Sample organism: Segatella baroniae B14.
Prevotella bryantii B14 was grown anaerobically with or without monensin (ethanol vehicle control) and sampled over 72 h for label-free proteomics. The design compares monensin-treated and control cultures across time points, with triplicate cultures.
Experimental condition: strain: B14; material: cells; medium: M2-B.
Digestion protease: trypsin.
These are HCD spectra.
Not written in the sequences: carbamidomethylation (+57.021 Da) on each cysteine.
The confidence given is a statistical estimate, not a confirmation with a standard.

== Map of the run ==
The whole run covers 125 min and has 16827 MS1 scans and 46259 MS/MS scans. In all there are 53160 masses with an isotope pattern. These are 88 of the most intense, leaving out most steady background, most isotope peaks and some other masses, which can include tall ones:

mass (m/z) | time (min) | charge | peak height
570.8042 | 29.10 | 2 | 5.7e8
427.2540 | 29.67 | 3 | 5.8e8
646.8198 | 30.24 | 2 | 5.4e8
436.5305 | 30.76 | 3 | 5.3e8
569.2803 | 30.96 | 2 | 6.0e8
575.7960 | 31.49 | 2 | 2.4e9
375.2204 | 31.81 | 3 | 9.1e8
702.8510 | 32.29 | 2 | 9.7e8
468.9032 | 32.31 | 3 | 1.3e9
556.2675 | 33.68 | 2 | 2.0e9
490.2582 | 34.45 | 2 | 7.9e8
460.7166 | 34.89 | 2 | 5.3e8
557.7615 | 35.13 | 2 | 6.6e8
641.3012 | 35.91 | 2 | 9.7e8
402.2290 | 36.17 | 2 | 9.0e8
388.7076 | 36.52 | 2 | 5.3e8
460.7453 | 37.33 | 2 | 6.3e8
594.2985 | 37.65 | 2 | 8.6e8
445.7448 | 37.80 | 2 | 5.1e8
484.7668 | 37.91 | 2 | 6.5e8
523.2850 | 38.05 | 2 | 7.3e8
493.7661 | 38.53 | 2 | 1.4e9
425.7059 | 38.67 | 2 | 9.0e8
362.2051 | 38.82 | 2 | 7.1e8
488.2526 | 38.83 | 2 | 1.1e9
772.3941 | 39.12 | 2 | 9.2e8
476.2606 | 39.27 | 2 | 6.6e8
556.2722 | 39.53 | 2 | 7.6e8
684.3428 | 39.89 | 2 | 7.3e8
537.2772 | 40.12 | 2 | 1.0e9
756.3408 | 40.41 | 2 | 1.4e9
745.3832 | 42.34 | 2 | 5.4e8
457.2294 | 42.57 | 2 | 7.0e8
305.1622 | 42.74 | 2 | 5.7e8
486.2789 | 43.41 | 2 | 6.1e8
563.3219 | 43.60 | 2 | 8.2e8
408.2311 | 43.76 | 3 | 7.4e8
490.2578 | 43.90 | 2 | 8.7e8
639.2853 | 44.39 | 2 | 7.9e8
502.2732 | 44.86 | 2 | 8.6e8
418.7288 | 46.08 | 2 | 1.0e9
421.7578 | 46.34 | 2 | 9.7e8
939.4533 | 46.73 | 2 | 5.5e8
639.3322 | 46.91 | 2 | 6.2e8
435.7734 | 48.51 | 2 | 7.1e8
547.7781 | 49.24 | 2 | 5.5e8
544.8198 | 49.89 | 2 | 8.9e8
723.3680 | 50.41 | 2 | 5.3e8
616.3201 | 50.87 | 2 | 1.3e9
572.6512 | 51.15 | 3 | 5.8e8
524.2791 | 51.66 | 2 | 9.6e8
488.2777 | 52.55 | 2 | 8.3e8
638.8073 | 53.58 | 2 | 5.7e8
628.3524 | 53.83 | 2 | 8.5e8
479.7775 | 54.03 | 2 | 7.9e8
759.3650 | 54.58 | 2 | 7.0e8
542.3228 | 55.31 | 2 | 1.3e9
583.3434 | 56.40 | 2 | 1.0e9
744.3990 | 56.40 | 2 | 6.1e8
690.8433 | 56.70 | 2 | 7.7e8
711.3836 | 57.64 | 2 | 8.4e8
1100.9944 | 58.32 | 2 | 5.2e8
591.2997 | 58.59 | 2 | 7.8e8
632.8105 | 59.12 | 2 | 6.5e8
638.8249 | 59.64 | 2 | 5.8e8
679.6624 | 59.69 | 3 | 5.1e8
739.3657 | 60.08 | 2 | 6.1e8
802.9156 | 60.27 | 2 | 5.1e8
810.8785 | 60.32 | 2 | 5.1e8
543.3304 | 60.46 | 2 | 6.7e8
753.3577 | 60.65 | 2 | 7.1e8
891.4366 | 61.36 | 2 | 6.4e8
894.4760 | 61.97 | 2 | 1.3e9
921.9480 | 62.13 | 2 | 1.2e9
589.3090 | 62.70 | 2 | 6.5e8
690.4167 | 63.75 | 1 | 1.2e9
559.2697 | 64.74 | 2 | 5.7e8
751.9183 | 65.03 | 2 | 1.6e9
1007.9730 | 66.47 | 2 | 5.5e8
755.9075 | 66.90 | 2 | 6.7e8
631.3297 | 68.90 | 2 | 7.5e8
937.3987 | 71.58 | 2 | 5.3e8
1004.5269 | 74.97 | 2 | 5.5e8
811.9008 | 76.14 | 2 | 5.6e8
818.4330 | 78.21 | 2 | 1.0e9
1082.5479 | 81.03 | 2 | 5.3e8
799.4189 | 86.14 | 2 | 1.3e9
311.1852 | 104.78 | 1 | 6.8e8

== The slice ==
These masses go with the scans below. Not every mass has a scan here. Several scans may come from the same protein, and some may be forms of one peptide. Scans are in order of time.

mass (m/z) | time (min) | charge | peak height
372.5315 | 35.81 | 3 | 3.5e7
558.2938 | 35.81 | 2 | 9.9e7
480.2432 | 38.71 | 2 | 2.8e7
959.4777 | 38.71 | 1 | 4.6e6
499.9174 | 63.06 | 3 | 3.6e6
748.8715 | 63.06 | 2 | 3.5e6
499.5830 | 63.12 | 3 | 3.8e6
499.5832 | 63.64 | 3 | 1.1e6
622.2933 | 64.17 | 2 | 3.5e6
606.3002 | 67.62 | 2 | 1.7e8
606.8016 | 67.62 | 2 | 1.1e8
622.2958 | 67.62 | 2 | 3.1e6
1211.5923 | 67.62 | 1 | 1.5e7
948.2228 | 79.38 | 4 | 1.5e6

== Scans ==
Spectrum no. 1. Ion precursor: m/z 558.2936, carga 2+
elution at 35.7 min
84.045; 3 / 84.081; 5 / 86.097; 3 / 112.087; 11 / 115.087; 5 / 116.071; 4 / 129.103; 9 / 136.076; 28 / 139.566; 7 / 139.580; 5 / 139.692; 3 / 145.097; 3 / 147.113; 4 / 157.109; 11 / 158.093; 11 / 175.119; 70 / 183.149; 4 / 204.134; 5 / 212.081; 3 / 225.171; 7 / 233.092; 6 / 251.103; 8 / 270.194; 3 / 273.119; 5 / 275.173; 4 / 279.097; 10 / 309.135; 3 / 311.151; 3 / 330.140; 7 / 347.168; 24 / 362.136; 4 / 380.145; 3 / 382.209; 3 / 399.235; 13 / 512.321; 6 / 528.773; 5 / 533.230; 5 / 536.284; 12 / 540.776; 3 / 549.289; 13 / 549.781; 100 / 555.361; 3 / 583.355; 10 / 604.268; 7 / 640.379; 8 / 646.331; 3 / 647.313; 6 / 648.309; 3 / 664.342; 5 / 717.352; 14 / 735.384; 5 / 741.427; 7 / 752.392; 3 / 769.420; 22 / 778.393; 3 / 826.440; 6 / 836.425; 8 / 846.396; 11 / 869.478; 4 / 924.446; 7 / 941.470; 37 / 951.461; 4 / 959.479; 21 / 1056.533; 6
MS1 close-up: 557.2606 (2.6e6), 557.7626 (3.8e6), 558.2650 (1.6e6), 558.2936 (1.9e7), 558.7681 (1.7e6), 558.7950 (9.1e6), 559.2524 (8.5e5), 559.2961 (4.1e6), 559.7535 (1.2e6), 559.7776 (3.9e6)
Suggested sequence: RLELAGEGDR
Chance of being right: 0.99
Runners-up: none
Source protein: Putative lipoprotein (PBR_0364, D8DY15, Segatella baroniae)
Fragment assignments: 175.119 (y(1)), 347.168 (y(3)), 533.230 (y(5)), 604.268 (y(6)), 717.352 (y(7)), 846.396 (y(8)), 959.479 (y(9)), 270.194 (b(2)), 399.235 (b(3)), 512.321 (b(4)), 583.355 (b(5)), 640.379 (b(6)), 769.420 (b(7)), 826.440 (b(8)), 941.470 (b(9)), 157.109 (y(1)-H2O), 158.093 (y(1)-NH3), 273.119 (y(2)-NH3), 330.140 (y(3)-NH3), 382.209 (b(3)-NH3), 752.392 (b(7)-NH3), 924.446 (b(9)-NH3), 555.361 (a(5)), 741.427 (a(7)), 549.289 (parent-H2O²⁺), 549.781 (parent-NH3²⁺), 84.045 (Imm-E-H2O), 86.097 (Imm-L/I), 112.087 (Imm-R-NH3)
Further peaks fit a co-eluting peptide: YDTAQGGFAGK, charge 2, m/z 557.76; its peaks: 147.113 (y(1)), 204.134 (y(2)), 275.173 (y(3)), 279.097 (b(2)), 380.145 (b(3)), 536.284 (y(6)), 664.342 (y(7)), 735.384 (y(8)), 836.425 (y(9))

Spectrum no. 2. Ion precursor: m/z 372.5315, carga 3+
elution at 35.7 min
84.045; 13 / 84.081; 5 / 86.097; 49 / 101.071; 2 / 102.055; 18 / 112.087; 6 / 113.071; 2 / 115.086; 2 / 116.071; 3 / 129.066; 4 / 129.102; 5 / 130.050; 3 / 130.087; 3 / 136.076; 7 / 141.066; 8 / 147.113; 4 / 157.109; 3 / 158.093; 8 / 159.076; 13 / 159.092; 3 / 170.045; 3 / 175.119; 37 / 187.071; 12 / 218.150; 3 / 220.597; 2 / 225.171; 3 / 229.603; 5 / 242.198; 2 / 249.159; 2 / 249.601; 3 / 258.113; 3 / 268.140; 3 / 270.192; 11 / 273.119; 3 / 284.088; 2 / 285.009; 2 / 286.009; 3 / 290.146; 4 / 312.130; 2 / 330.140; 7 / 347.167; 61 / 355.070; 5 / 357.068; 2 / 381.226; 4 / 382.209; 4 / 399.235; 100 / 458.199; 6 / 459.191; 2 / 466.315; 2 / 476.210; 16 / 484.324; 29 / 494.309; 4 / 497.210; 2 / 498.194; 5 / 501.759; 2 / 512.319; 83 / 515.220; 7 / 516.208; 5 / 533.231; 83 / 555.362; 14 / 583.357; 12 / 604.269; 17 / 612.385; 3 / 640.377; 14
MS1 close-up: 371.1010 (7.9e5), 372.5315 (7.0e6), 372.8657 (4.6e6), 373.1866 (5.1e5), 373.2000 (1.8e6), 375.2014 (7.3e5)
The same neutral mass as scan 1, in a different charge state and at about the same time. The peaks in common include scan 1's b(3), b(4), b(5), b(6), y(1), y(3), y(5) and y(6).
Suggested sequence: RLELAGEGDR
Chance of being right: 0.99
Runners-up: none
Source protein: Putative lipoprotein (PBR_0364, D8DY15, Segatella baroniae)
Fragment assignments: 175.119 (y(1)), 290.146 (y(2)), 347.167 (y(3)), 476.210 (y(4)), 533.231 (y(5)), 604.269 (y(6)), 270.192 (b(2)), 399.235 (b(3)), 512.319 (b(4)), 583.357 (b(5)), 640.377 (b(6)), 157.109 (y(1)-H2O), 158.093 (y(1)-NH3), 273.119 (y(2)-NH3), 330.140 (y(3)-NH3), 458.199 (y(4)-H2O), 229.603 (y(4)-H2O²⁺), 515.220 (y(5)-H2O), 516.208 (y(5)-NH3), 258.113 (y(5)-H2O²⁺), 381.226 (b(3)-H2O), 382.209 (b(3)-NH3), 494.309 (b(4)-H2O), 242.198 (a(2)), 484.324 (a(4)), 555.362 (a(5)), 612.385 (a(6)), 101.071 (internal AG-CO), 129.066 (internal AG), 159.076 (internal GE-CO), 187.071 (internal GE), 84.045 (Imm-E-H2O), 86.097 (Imm-L/I), 102.055 (Imm-E), 112.087 (Imm-R-NH3)

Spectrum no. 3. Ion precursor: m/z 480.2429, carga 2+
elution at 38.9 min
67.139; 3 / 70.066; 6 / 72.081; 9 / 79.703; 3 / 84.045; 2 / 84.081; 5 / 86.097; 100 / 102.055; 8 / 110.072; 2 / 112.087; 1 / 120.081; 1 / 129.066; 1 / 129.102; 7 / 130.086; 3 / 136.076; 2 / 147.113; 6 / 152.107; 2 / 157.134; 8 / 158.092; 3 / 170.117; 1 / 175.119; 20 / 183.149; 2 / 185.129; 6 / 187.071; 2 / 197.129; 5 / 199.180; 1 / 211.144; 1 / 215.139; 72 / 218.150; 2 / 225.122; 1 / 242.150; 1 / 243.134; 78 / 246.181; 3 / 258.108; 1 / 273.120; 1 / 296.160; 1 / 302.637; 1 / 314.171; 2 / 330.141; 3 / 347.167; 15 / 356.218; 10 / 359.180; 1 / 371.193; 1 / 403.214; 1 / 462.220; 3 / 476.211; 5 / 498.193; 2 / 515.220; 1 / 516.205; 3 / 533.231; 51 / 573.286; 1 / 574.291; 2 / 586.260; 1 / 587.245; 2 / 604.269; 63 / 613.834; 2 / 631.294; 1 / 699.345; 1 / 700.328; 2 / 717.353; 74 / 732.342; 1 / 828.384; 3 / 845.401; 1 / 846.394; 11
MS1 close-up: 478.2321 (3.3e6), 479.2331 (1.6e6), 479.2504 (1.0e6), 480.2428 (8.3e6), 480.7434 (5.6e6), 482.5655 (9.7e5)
Compared with scan 1, this peptide measures about 156.10 Da lighter. Shared peaks include scan 1's y(1), y(3), y(5), y(6), y(7) and y(8). Shifted by that mass: that scan's b(3) to 243.134 (b(2) here), b(4) to 356.218 (b(3) here).
Suggested sequence: LELAGEGDR
Chance of being right: 0.99
Runners-up: none
Source protein: Putative lipoprotein (PBR_0364, D8DY15, Segatella baroniae)
Fragment assignments: 175.119 (y(1)), 347.167 (y(3)), 476.211 (y(4)), 533.231 (y(5)), 604.269 (y(6)), 302.637 (y(6)²⁺), 717.353 (y(7)), 359.180 (y(7)²⁺), 846.394 (y(8)), 243.134 (b(2)), 356.218 (b(3)), 158.092 (y(1)-NH3), 273.120 (y(2)-NH3), 330.141 (y(3)-NH3), 515.220 (y(5)-H2O), 516.205 (y(5)-NH3), 586.260 (y(6)-H2O), 587.245 (y(6)-NH3), 699.345 (y(7)-H2O), 700.328 (y(7)-NH3), 828.384 (y(8)-H2O), 225.122 (b(2)-H2O), 215.139 (a(2)), 129.066 (internal AG), 157.134 (internal LA-CO), 185.129 (internal LA), 187.071 (internal GE), 242.150 (internal LAG), 258.108 (internal AGE), 296.160 (internal ELA-H2O), 314.171 (internal ELA), 371.193 (internal ELAG), 84.045 (Imm-E-H2O), 86.097 (Imm-L/I), 102.055 (Imm-E), 112.087 (Imm-R-NH3)

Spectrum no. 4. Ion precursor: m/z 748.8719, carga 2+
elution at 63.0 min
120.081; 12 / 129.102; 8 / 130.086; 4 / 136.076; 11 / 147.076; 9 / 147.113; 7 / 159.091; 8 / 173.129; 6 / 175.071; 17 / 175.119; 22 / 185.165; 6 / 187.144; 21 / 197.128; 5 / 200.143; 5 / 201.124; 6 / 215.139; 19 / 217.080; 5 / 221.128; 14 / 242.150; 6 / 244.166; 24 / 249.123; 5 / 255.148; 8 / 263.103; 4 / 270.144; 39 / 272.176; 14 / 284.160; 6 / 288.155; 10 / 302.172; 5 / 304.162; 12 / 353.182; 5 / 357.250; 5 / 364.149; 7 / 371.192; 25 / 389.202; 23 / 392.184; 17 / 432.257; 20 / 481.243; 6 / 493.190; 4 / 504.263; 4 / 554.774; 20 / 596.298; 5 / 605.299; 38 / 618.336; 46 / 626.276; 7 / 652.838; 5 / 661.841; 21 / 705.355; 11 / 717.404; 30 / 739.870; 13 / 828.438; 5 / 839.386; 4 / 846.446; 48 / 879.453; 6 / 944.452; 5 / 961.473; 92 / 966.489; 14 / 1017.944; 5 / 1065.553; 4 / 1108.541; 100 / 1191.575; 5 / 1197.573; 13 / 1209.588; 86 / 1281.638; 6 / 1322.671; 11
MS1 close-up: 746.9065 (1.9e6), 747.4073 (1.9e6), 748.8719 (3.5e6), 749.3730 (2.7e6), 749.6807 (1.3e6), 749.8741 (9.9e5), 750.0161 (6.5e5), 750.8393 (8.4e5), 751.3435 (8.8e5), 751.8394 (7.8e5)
Suggested sequence: SSLTFDEVWKER
Chance of being right: 0.99
Runners-up: none
Source protein: Putative lipoprotein (PBR_0364, D8DY15, Segatella baroniae)
Fragment assignments: 175.119 (y(1)), 304.162 (y(2)), 432.257 (y(3)), 618.336 (y(4)), 717.404 (y(5)), 846.446 (y(6)), 961.473 (y(7)), 481.243 (y(7)²⁺), 1108.541 (y(8)), 554.774 (y(8)²⁺), 1209.588 (y(9)), 605.299 (y(9)²⁺), 1322.671 (y(10)), 661.841 (y(10)²⁺), 705.355 (y(11)²⁺), 175.071 (b(2)), 288.155 (b(3)), 389.202 (b(4)), 828.438 (y(6)-H2O), 944.452 (y(7)-NH3), 1191.575 (y(9)-H2O), 596.298 (y(9)-H2O²⁺), 652.838 (y(10)-H2O²⁺), 270.144 (b(3)-H2O), 371.192 (b(4)-H2O), 147.076 (a(2)), 739.870 (parent-H2O²⁺), 173.129 (internal SL-CO), 187.144 (internal LT-CO), 197.128 (internal LT-H2O), 201.124 (internal SL), 215.139 (internal LT), 221.128 (internal TF-CO), 249.123 (internal TF), 263.103 (internal FD), 284.160 (internal SLT-H2O), 302.172 (internal SLT), 364.149 (internal TFD), 493.190 (internal TFDE), 120.081 (Imm-F), 159.091 (Imm-W)

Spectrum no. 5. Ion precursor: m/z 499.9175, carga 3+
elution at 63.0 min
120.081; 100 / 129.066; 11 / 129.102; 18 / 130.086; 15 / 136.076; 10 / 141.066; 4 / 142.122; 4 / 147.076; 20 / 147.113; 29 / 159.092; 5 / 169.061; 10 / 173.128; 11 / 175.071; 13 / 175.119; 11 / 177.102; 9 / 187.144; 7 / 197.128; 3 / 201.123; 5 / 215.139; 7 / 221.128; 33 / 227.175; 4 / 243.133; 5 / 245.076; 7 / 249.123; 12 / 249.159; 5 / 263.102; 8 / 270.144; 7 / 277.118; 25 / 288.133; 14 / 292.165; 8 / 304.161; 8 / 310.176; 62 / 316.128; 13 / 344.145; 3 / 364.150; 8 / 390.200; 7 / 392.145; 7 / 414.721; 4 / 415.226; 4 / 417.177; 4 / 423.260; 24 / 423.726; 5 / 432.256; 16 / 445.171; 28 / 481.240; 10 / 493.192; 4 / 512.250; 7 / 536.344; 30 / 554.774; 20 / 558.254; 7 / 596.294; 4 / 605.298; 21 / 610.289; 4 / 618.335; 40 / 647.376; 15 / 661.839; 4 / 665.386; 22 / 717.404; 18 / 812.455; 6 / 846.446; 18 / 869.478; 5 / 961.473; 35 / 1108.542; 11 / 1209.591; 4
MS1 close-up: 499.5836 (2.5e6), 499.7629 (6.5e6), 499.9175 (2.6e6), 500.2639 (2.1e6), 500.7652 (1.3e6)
Suggested sequence: SSLTFDEVWKER selected as M+1
Chance of being right: 0.99
Runners-up: none
Source protein: Putative lipoprotein (PBR_0364, D8DY15, Segatella baroniae)
Fragment assignments: 175.119 (y(1)), 304.161 (y(2)), 432.256 (y(3)), 618.335 (y(4)), 717.404 (y(5)), 846.446 (y(6)), 423.726 (y(6)²⁺), 961.473 (y(7)), 481.240 (y(7)²⁺), 1108.542 (y(8)), 554.774 (y(8)²⁺), 1209.591 (y(9)), 605.298 (y(9)²⁺), 661.839 (y(10)²⁺), 175.071 (b(2)), 415.226 (y(3)-NH3), 414.721 (y(6)-H2O²⁺), 596.294 (y(9)-H2O²⁺), 270.144 (b(3)-H2O), 147.076 (a(2)), 173.128 (internal SL-CO), 187.144 (internal LT-CO), 197.128 (internal LT-H2O), 201.123 (internal SL), 215.139 (internal LT), 221.128 (internal TF-CO), 245.076 (internal DE), 249.123 (internal TF), 263.102 (internal FD), 344.145 (internal DEV), 364.150 (internal TFD), 392.145 (internal FDE), 493.192 (internal TFDE), 120.081 (Imm-F), 159.092 (Imm-W)

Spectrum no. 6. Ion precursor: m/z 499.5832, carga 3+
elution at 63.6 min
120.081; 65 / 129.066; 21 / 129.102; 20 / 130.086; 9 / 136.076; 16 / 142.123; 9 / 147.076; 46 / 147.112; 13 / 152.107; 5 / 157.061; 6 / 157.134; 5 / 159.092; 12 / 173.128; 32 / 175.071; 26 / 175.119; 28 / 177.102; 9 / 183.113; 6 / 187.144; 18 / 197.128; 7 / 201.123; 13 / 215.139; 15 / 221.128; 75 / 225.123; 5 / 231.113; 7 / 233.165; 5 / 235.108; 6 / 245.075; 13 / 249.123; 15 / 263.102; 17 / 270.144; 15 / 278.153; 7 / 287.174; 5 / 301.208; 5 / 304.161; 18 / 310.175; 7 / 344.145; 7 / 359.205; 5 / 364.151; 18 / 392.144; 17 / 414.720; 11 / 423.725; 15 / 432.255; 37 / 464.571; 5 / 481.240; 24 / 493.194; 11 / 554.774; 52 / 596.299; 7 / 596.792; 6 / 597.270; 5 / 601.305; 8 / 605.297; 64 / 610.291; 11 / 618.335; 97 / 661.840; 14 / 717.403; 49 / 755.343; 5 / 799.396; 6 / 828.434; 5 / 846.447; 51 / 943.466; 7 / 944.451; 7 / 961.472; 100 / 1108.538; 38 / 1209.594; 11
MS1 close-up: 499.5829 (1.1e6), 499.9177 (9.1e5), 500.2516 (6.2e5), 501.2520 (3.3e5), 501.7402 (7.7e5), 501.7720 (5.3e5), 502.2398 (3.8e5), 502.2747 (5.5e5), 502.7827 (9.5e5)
Same neutral mass as scan 4, at another charge. Recurring here: scan 4's y(6), y(7), y(7)²⁺, y(8), y(8)²⁺, y(9), y(9)²⁺ and y(10)²⁺.
Suggested sequence: SSLTFDEVWKER
Chance of being right: 0.99
Runners-up: none
Source protein: Putative lipoprotein (PBR_0364, D8DY15, Segatella baroniae)
Fragment assignments: 175.119 (y(1)), 304.161 (y(2)), 432.255 (y(3)), 618.335 (y(4)), 717.403 (y(5)), 359.205 (y(5)²⁺), 846.447 (y(6)), 423.725 (y(6)²⁺), 961.472 (y(7)), 481.240 (y(7)²⁺), 1108.538 (y(8)), 554.774 (y(8)²⁺), 1209.594 (y(9)), 605.297 (y(9)²⁺), 661.840 (y(10)²⁺), 175.071 (b(2)), 601.305 (y(4)-NH3), 828.434 (y(6)-H2O), 414.720 (y(6)-H2O²⁺), 943.466 (y(7)-H2O), 944.451 (y(7)-NH3), 157.061 (b(2)-H2O), 270.144 (b(3)-H2O), 147.076 (a(2)), 173.128 (internal SL-CO), 183.113 (internal SL-H2O), 187.144 (internal LT-CO), 197.128 (internal LT-H2O), 201.123 (internal SL), 215.139 (internal LT), 221.128 (internal TF-CO), 231.113 (internal TF-H2O), 235.108 (internal FD-CO), 245.075 (internal DE), 249.123 (internal TF), 263.102 (internal FD), 344.145 (internal DEV), 364.151 (internal TFD), 392.144 (internal FDE), 493.194 (internal TFDE), 120.081 (Imm-F), 159.092 (Imm-W)

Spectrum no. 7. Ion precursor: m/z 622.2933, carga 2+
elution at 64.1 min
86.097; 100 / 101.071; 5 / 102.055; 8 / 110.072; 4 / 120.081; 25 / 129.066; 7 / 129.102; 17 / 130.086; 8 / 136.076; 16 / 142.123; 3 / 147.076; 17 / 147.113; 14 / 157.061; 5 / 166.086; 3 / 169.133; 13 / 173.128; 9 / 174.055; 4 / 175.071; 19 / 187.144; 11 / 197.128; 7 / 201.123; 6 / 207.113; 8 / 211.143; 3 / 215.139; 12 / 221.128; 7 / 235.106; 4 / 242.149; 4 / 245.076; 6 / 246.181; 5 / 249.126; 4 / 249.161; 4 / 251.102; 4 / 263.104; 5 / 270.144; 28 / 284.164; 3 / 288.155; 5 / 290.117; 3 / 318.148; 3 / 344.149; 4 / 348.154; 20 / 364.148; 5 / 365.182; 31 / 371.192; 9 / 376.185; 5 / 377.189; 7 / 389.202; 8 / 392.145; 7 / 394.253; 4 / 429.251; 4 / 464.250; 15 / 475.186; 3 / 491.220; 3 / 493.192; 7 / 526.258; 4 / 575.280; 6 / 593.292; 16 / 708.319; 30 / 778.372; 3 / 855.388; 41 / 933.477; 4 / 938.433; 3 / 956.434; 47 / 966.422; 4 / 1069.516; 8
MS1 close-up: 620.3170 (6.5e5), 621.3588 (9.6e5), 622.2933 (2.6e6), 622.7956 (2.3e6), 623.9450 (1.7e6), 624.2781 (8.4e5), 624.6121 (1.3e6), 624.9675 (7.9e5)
Against scan 6, the neutral mass is about 253.16 Da lighter. Shared peaks include that scan's b(2). Shifted by that mass: scan 6's y(4) to 365.182 (y(2) here), y(5) to 464.250 (y(3) here), y(6) to 593.292 (y(4) here), y(7) to 708.319 (y(5) here), y(8) to 855.388 (y(6) here).
Suggested sequence: SSLTFDEVW(diox)K
Chance of being right: 0.90
Runners-up: none
Source protein: Putative lipoprotein (PBR_0364, D8DY15, Segatella baroniae)
Fragment assignments: 147.113 (y(1)), 365.182 (y(2)), 464.250 (y(3)), 593.292 (y(4)), 708.319 (y(5)), 855.388 (y(6)), 956.434 (y(7)), 1069.516 (y(8)), 175.071 (b(2)), 288.155 (b(3)), 389.202 (b(4)), 129.102 (y(1)-H2O), 130.086 (y(1)-NH3), 348.154 (y(2)-NH3), 575.280 (y(4)-H2O), 526.258 (y(8)-H2O²⁺), 157.061 (b(2)-H2O), 270.144 (b(3)-H2O), 371.192 (b(4)-H2O), 147.076 (a(2)), 173.128 (internal SL-CO), 187.144 (internal LT-CO), 197.128 (internal LT-H2O), 201.123 (internal SL), 215.139 (internal LT), 221.128 (internal TF-CO), 235.106 (internal FD-CO), 245.076 (internal DE), 249.126 (internal TF), 263.104 (internal FD), 364.148 (internal TFD), 392.145 (internal FDE), 493.192 (internal TFDE), 86.097 (Imm-L/I), 102.055 (Imm-E), 120.081 (Imm-F)

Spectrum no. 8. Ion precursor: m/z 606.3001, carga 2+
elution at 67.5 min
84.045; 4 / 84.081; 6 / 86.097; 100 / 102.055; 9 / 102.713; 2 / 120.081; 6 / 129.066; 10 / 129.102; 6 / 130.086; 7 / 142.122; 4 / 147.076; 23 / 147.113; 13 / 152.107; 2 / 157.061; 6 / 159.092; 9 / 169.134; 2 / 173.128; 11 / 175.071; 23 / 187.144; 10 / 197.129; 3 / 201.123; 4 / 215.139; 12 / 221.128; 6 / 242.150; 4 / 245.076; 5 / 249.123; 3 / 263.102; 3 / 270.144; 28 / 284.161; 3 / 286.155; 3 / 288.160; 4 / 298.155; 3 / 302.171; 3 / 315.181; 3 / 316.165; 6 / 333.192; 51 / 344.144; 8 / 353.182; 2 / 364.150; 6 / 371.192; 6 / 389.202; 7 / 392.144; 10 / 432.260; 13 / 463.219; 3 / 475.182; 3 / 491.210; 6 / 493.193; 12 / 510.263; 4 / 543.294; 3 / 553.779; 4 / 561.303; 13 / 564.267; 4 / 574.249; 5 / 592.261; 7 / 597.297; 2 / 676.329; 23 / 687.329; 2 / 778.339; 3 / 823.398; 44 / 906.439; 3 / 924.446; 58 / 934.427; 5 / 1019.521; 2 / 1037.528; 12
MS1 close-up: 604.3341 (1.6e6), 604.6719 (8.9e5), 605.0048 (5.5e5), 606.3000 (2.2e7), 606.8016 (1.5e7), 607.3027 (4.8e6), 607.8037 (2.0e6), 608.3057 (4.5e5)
Compared with scan 7, this peptide measures about 31.99 Da lighter. The peaks in common include that scan's b(2), b(4) and y(1). Shifted by that mass: scan 7's y(2) to 333.192, y(3) to 432.260, y(4) to 561.303, y(5) to 676.329, y(6) to 823.398.
Suggested sequence: SSLTFDEVWK
Chance of being right: 0.99
Runners-up: none
Source protein: Putative lipoprotein (PBR_0364, D8DY15, Segatella baroniae)
Fragment assignments: 147.113 (y(1)), 333.192 (y(2)), 432.260 (y(3)), 561.303 (y(4)), 676.329 (y(5)), 823.398 (y(6)), 924.446 (y(7)), 1037.528 (y(8)), 175.071 (b(2)), 389.202 (b(4)), 129.102 (y(1)-H2O), 130.086 (y(1)-NH3), 315.181 (y(2)-H2O), 316.165 (y(2)-NH3), 543.294 (y(4)-H2O), 906.439 (y(7)-H2O), 1019.521 (y(8)-H2O), 510.263 (y(8)-H2O²⁺), 553.779 (y(9)-H2O²⁺), 157.061 (b(2)-H2O), 270.144 (b(3)-H2O), 371.192 (b(4)-H2O), 147.076 (a(2)), 597.297 (parent-H2O²⁺), 173.128 (internal SL-CO), 187.144 (internal LT-CO), 197.129 (internal LT-H2O), 201.123 (internal SL), 215.139 (internal LT), 221.128 (internal TF-CO), 245.076 (internal DE), 249.123 (internal TF), 263.102 (internal FD), 284.161 (internal SLT-H2O), 286.155 (internal VW), 302.171 (internal SLT), 344.144 (internal DEV), 364.150 (internal TFD), 392.144 (internal FDE), 491.210 (internal FDEV), 493.193 (internal TFDE), 84.045 (Imm-E-H2O), 84.081 (Imm-K-NH3), 86.097 (Imm-L/I), 102.055 (Imm-E), 120.081 (Imm-F), 159.092 (Imm-W)

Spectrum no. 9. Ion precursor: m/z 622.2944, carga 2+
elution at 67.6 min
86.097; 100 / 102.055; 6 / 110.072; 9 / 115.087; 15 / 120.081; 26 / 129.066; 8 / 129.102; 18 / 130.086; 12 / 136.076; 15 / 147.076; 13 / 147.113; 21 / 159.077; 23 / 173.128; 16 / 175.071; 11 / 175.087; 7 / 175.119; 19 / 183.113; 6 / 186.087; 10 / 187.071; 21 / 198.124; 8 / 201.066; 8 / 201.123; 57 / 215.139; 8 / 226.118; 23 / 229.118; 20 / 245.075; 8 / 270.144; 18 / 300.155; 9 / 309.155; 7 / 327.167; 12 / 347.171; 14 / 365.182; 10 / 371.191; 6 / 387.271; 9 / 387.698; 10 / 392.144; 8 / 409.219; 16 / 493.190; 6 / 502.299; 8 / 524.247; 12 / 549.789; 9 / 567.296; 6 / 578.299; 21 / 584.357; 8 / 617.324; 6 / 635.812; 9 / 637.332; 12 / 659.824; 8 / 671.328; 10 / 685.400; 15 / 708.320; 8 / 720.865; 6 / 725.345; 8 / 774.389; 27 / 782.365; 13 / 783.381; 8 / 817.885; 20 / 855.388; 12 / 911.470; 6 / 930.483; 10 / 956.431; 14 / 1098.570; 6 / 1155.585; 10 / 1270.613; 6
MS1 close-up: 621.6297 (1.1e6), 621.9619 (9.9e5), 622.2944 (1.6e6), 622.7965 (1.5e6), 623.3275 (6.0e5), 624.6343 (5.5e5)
Same precursor as scan 7, but 3 min later. Shared peaks include scan 7's b(2), y(1), y(2), y(5), y(6) and y(7).
Suggested sequence: SSLTFDEVW(diox)K
Chance of being right: 0.90
Runners-up: none
Source protein: Putative lipoprotein (PBR_0364, D8DY15, Segatella baroniae)
Fragment assignments: 147.113 (y(1)), 365.182 (y(2)), 708.320 (y(5)), 855.388 (y(6)), 956.431 (y(7)), 175.071 (b(2)), 129.102 (y(1)-H2O), 130.086 (y(1)-NH3), 347.171 (y(2)-H2O), 270.144 (b(3)-H2O), 371.191 (b(4)-H2O), 147.076 (a(2)), 392.144 (internal FDE), 493.190 (internal TFDE), 86.097 (Imm-L/I), 102.055 (Imm-E), 120.081 (Imm-F)

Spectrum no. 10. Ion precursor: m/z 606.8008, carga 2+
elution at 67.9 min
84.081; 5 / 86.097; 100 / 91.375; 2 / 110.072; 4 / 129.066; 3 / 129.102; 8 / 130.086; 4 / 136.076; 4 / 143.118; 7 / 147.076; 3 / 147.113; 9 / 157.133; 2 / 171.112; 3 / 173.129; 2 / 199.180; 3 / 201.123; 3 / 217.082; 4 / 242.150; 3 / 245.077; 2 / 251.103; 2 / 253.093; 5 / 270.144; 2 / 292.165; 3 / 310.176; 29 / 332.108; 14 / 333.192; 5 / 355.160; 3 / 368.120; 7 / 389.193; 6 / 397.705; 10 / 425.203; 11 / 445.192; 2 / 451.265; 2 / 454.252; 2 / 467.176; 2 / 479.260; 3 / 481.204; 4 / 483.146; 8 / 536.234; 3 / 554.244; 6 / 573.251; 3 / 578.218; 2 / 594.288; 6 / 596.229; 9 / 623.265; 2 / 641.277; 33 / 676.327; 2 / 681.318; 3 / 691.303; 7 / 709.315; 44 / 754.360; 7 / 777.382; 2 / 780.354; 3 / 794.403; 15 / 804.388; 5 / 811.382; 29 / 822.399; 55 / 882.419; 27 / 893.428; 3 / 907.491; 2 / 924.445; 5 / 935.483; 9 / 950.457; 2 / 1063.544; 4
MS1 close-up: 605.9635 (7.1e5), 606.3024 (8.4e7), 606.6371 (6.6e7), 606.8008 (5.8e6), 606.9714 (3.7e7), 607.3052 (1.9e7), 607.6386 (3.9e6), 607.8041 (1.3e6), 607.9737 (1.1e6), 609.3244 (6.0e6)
Suggested sequence: SSLTFDEVWK selected as M+1
Chance of being right: 0.80
Runners-up: none
Source protein: Putative lipoprotein (PBR_0364, D8DY15, Segatella baroniae), if the peptide is right
Fragment assignments: 147.113 (y(1)), 333.192 (y(2)), 676.327 (y(5)), 924.445 (y(7)), 129.102 (y(1)-H2O), 130.086 (y(1)-NH3), 270.144 (b(3)-H2O), 147.076 (a(2)), 84.081 (Imm-K-NH3), 86.097 (Imm-L/I)

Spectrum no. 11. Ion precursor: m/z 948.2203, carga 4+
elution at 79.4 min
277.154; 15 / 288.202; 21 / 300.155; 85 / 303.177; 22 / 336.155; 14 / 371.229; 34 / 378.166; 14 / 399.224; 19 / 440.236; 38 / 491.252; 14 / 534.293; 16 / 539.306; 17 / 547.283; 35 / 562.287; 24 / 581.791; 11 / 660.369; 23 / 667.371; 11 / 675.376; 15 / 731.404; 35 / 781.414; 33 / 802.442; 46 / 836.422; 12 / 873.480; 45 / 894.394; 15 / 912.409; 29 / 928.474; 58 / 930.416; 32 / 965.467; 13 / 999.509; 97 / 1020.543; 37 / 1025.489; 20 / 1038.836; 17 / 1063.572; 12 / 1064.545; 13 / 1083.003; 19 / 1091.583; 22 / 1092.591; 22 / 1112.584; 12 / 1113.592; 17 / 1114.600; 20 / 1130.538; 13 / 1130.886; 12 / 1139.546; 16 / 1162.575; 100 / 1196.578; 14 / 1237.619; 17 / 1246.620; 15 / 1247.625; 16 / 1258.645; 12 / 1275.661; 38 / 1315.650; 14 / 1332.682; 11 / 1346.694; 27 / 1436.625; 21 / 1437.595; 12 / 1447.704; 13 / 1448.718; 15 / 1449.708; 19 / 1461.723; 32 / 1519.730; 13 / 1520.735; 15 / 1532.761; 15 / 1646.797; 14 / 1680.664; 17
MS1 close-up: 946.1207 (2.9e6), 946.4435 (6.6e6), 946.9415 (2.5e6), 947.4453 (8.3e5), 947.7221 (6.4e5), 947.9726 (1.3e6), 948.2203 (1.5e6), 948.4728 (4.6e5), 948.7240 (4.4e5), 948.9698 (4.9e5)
Suggested sequence: LADVYLVNAEAHTLLDGGSTTNADALYAFNQVHQR selected as M+2
Chance of being right: 0.60
Runners-up: LADVYLVN(deam)AEAHTLLDGGSTTNADALYAFNQVHQR selected as M+1 (0.35)
Source protein: Putative lipoprotein (PBR_0364, D8DY15, Segatella baroniae)
Fragment assignments for the leading candidate: 303.177 (y(2)), 440.236 (y(3)), 539.306 (y(4)), 781.414 (y(6)), 928.474 (y(7)), 999.509 (y(8)), 1162.575 (y(9)), 581.791 (y(9)²⁺), 1275.661 (y(10)), 1346.694 (y(11)), 1461.723 (y(12)), 1532.761 (y(13)), 1646.797 (y(14)), 1025.489 (y(19)²⁺), 1083.003 (y(20)²⁺), 1139.546 (y(21)²⁺), 1246.620 (y(23)²⁺), 300.155 (b(3)), 399.224 (b(4)), 562.287 (b(5)), 675.376 (b(6)), 371.229 (a(4)), 534.293 (a(5)), 277.154 (internal YL), 378.166 (internal DVY), 491.252 (internal DVYL)

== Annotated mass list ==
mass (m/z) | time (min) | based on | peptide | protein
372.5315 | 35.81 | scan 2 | RLELAGEGDR | Putative lipoprotein (D8DY15)
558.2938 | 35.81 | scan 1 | RLELAGEGDR | Putative lipoprotein (D8DY15)
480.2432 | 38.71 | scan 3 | LELAGEGDR | Putative lipoprotein (D8DY15)
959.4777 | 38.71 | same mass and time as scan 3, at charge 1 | LELAGEGDR | Putative lipoprotein (D8DY15)
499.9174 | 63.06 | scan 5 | SSLTFDEVWKER selected as M+1 | Putative lipoprotein (D8DY15)
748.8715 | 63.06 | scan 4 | SSLTFDEVWKER | Putative lipoprotein (D8DY15)
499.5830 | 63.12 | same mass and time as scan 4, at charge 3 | SSLTFDEVWKER | Putative lipoprotein (D8DY15)
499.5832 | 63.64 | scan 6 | SSLTFDEVWKER | Putative lipoprotein (D8DY15)
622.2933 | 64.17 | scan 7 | SSLTFDEVW(diox)K | Putative lipoprotein (D8DY15)
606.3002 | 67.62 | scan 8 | SSLTFDEVWK | Putative lipoprotein (D8DY15)
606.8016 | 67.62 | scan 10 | SSLTFDEVWK selected as M+1 (uncertain) | Putative lipoprotein (D8DY15), if the peptide is right
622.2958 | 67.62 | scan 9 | SSLTFDEVW(diox)K | Putative lipoprotein (D8DY15)
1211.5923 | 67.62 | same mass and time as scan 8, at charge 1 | SSLTFDEVWK | Putative lipoprotein (D8DY15)
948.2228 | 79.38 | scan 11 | LADVYLVNAEAHTLLDGGSTTNADALYAFNQVHQR selected as M+2 (uncertain) | Putative lipoprotein (D8DY15)

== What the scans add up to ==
- Scans 1, 2, 3, 4, 5, 6, 7, 8, 9 and 11: 5 peptides of Putative lipoprotein (PBR_0364, D8DY15, Segatella baroniae). These scans cover residues 419-453 and 462-483 of its 585 residues. Scan 10 may belong here too.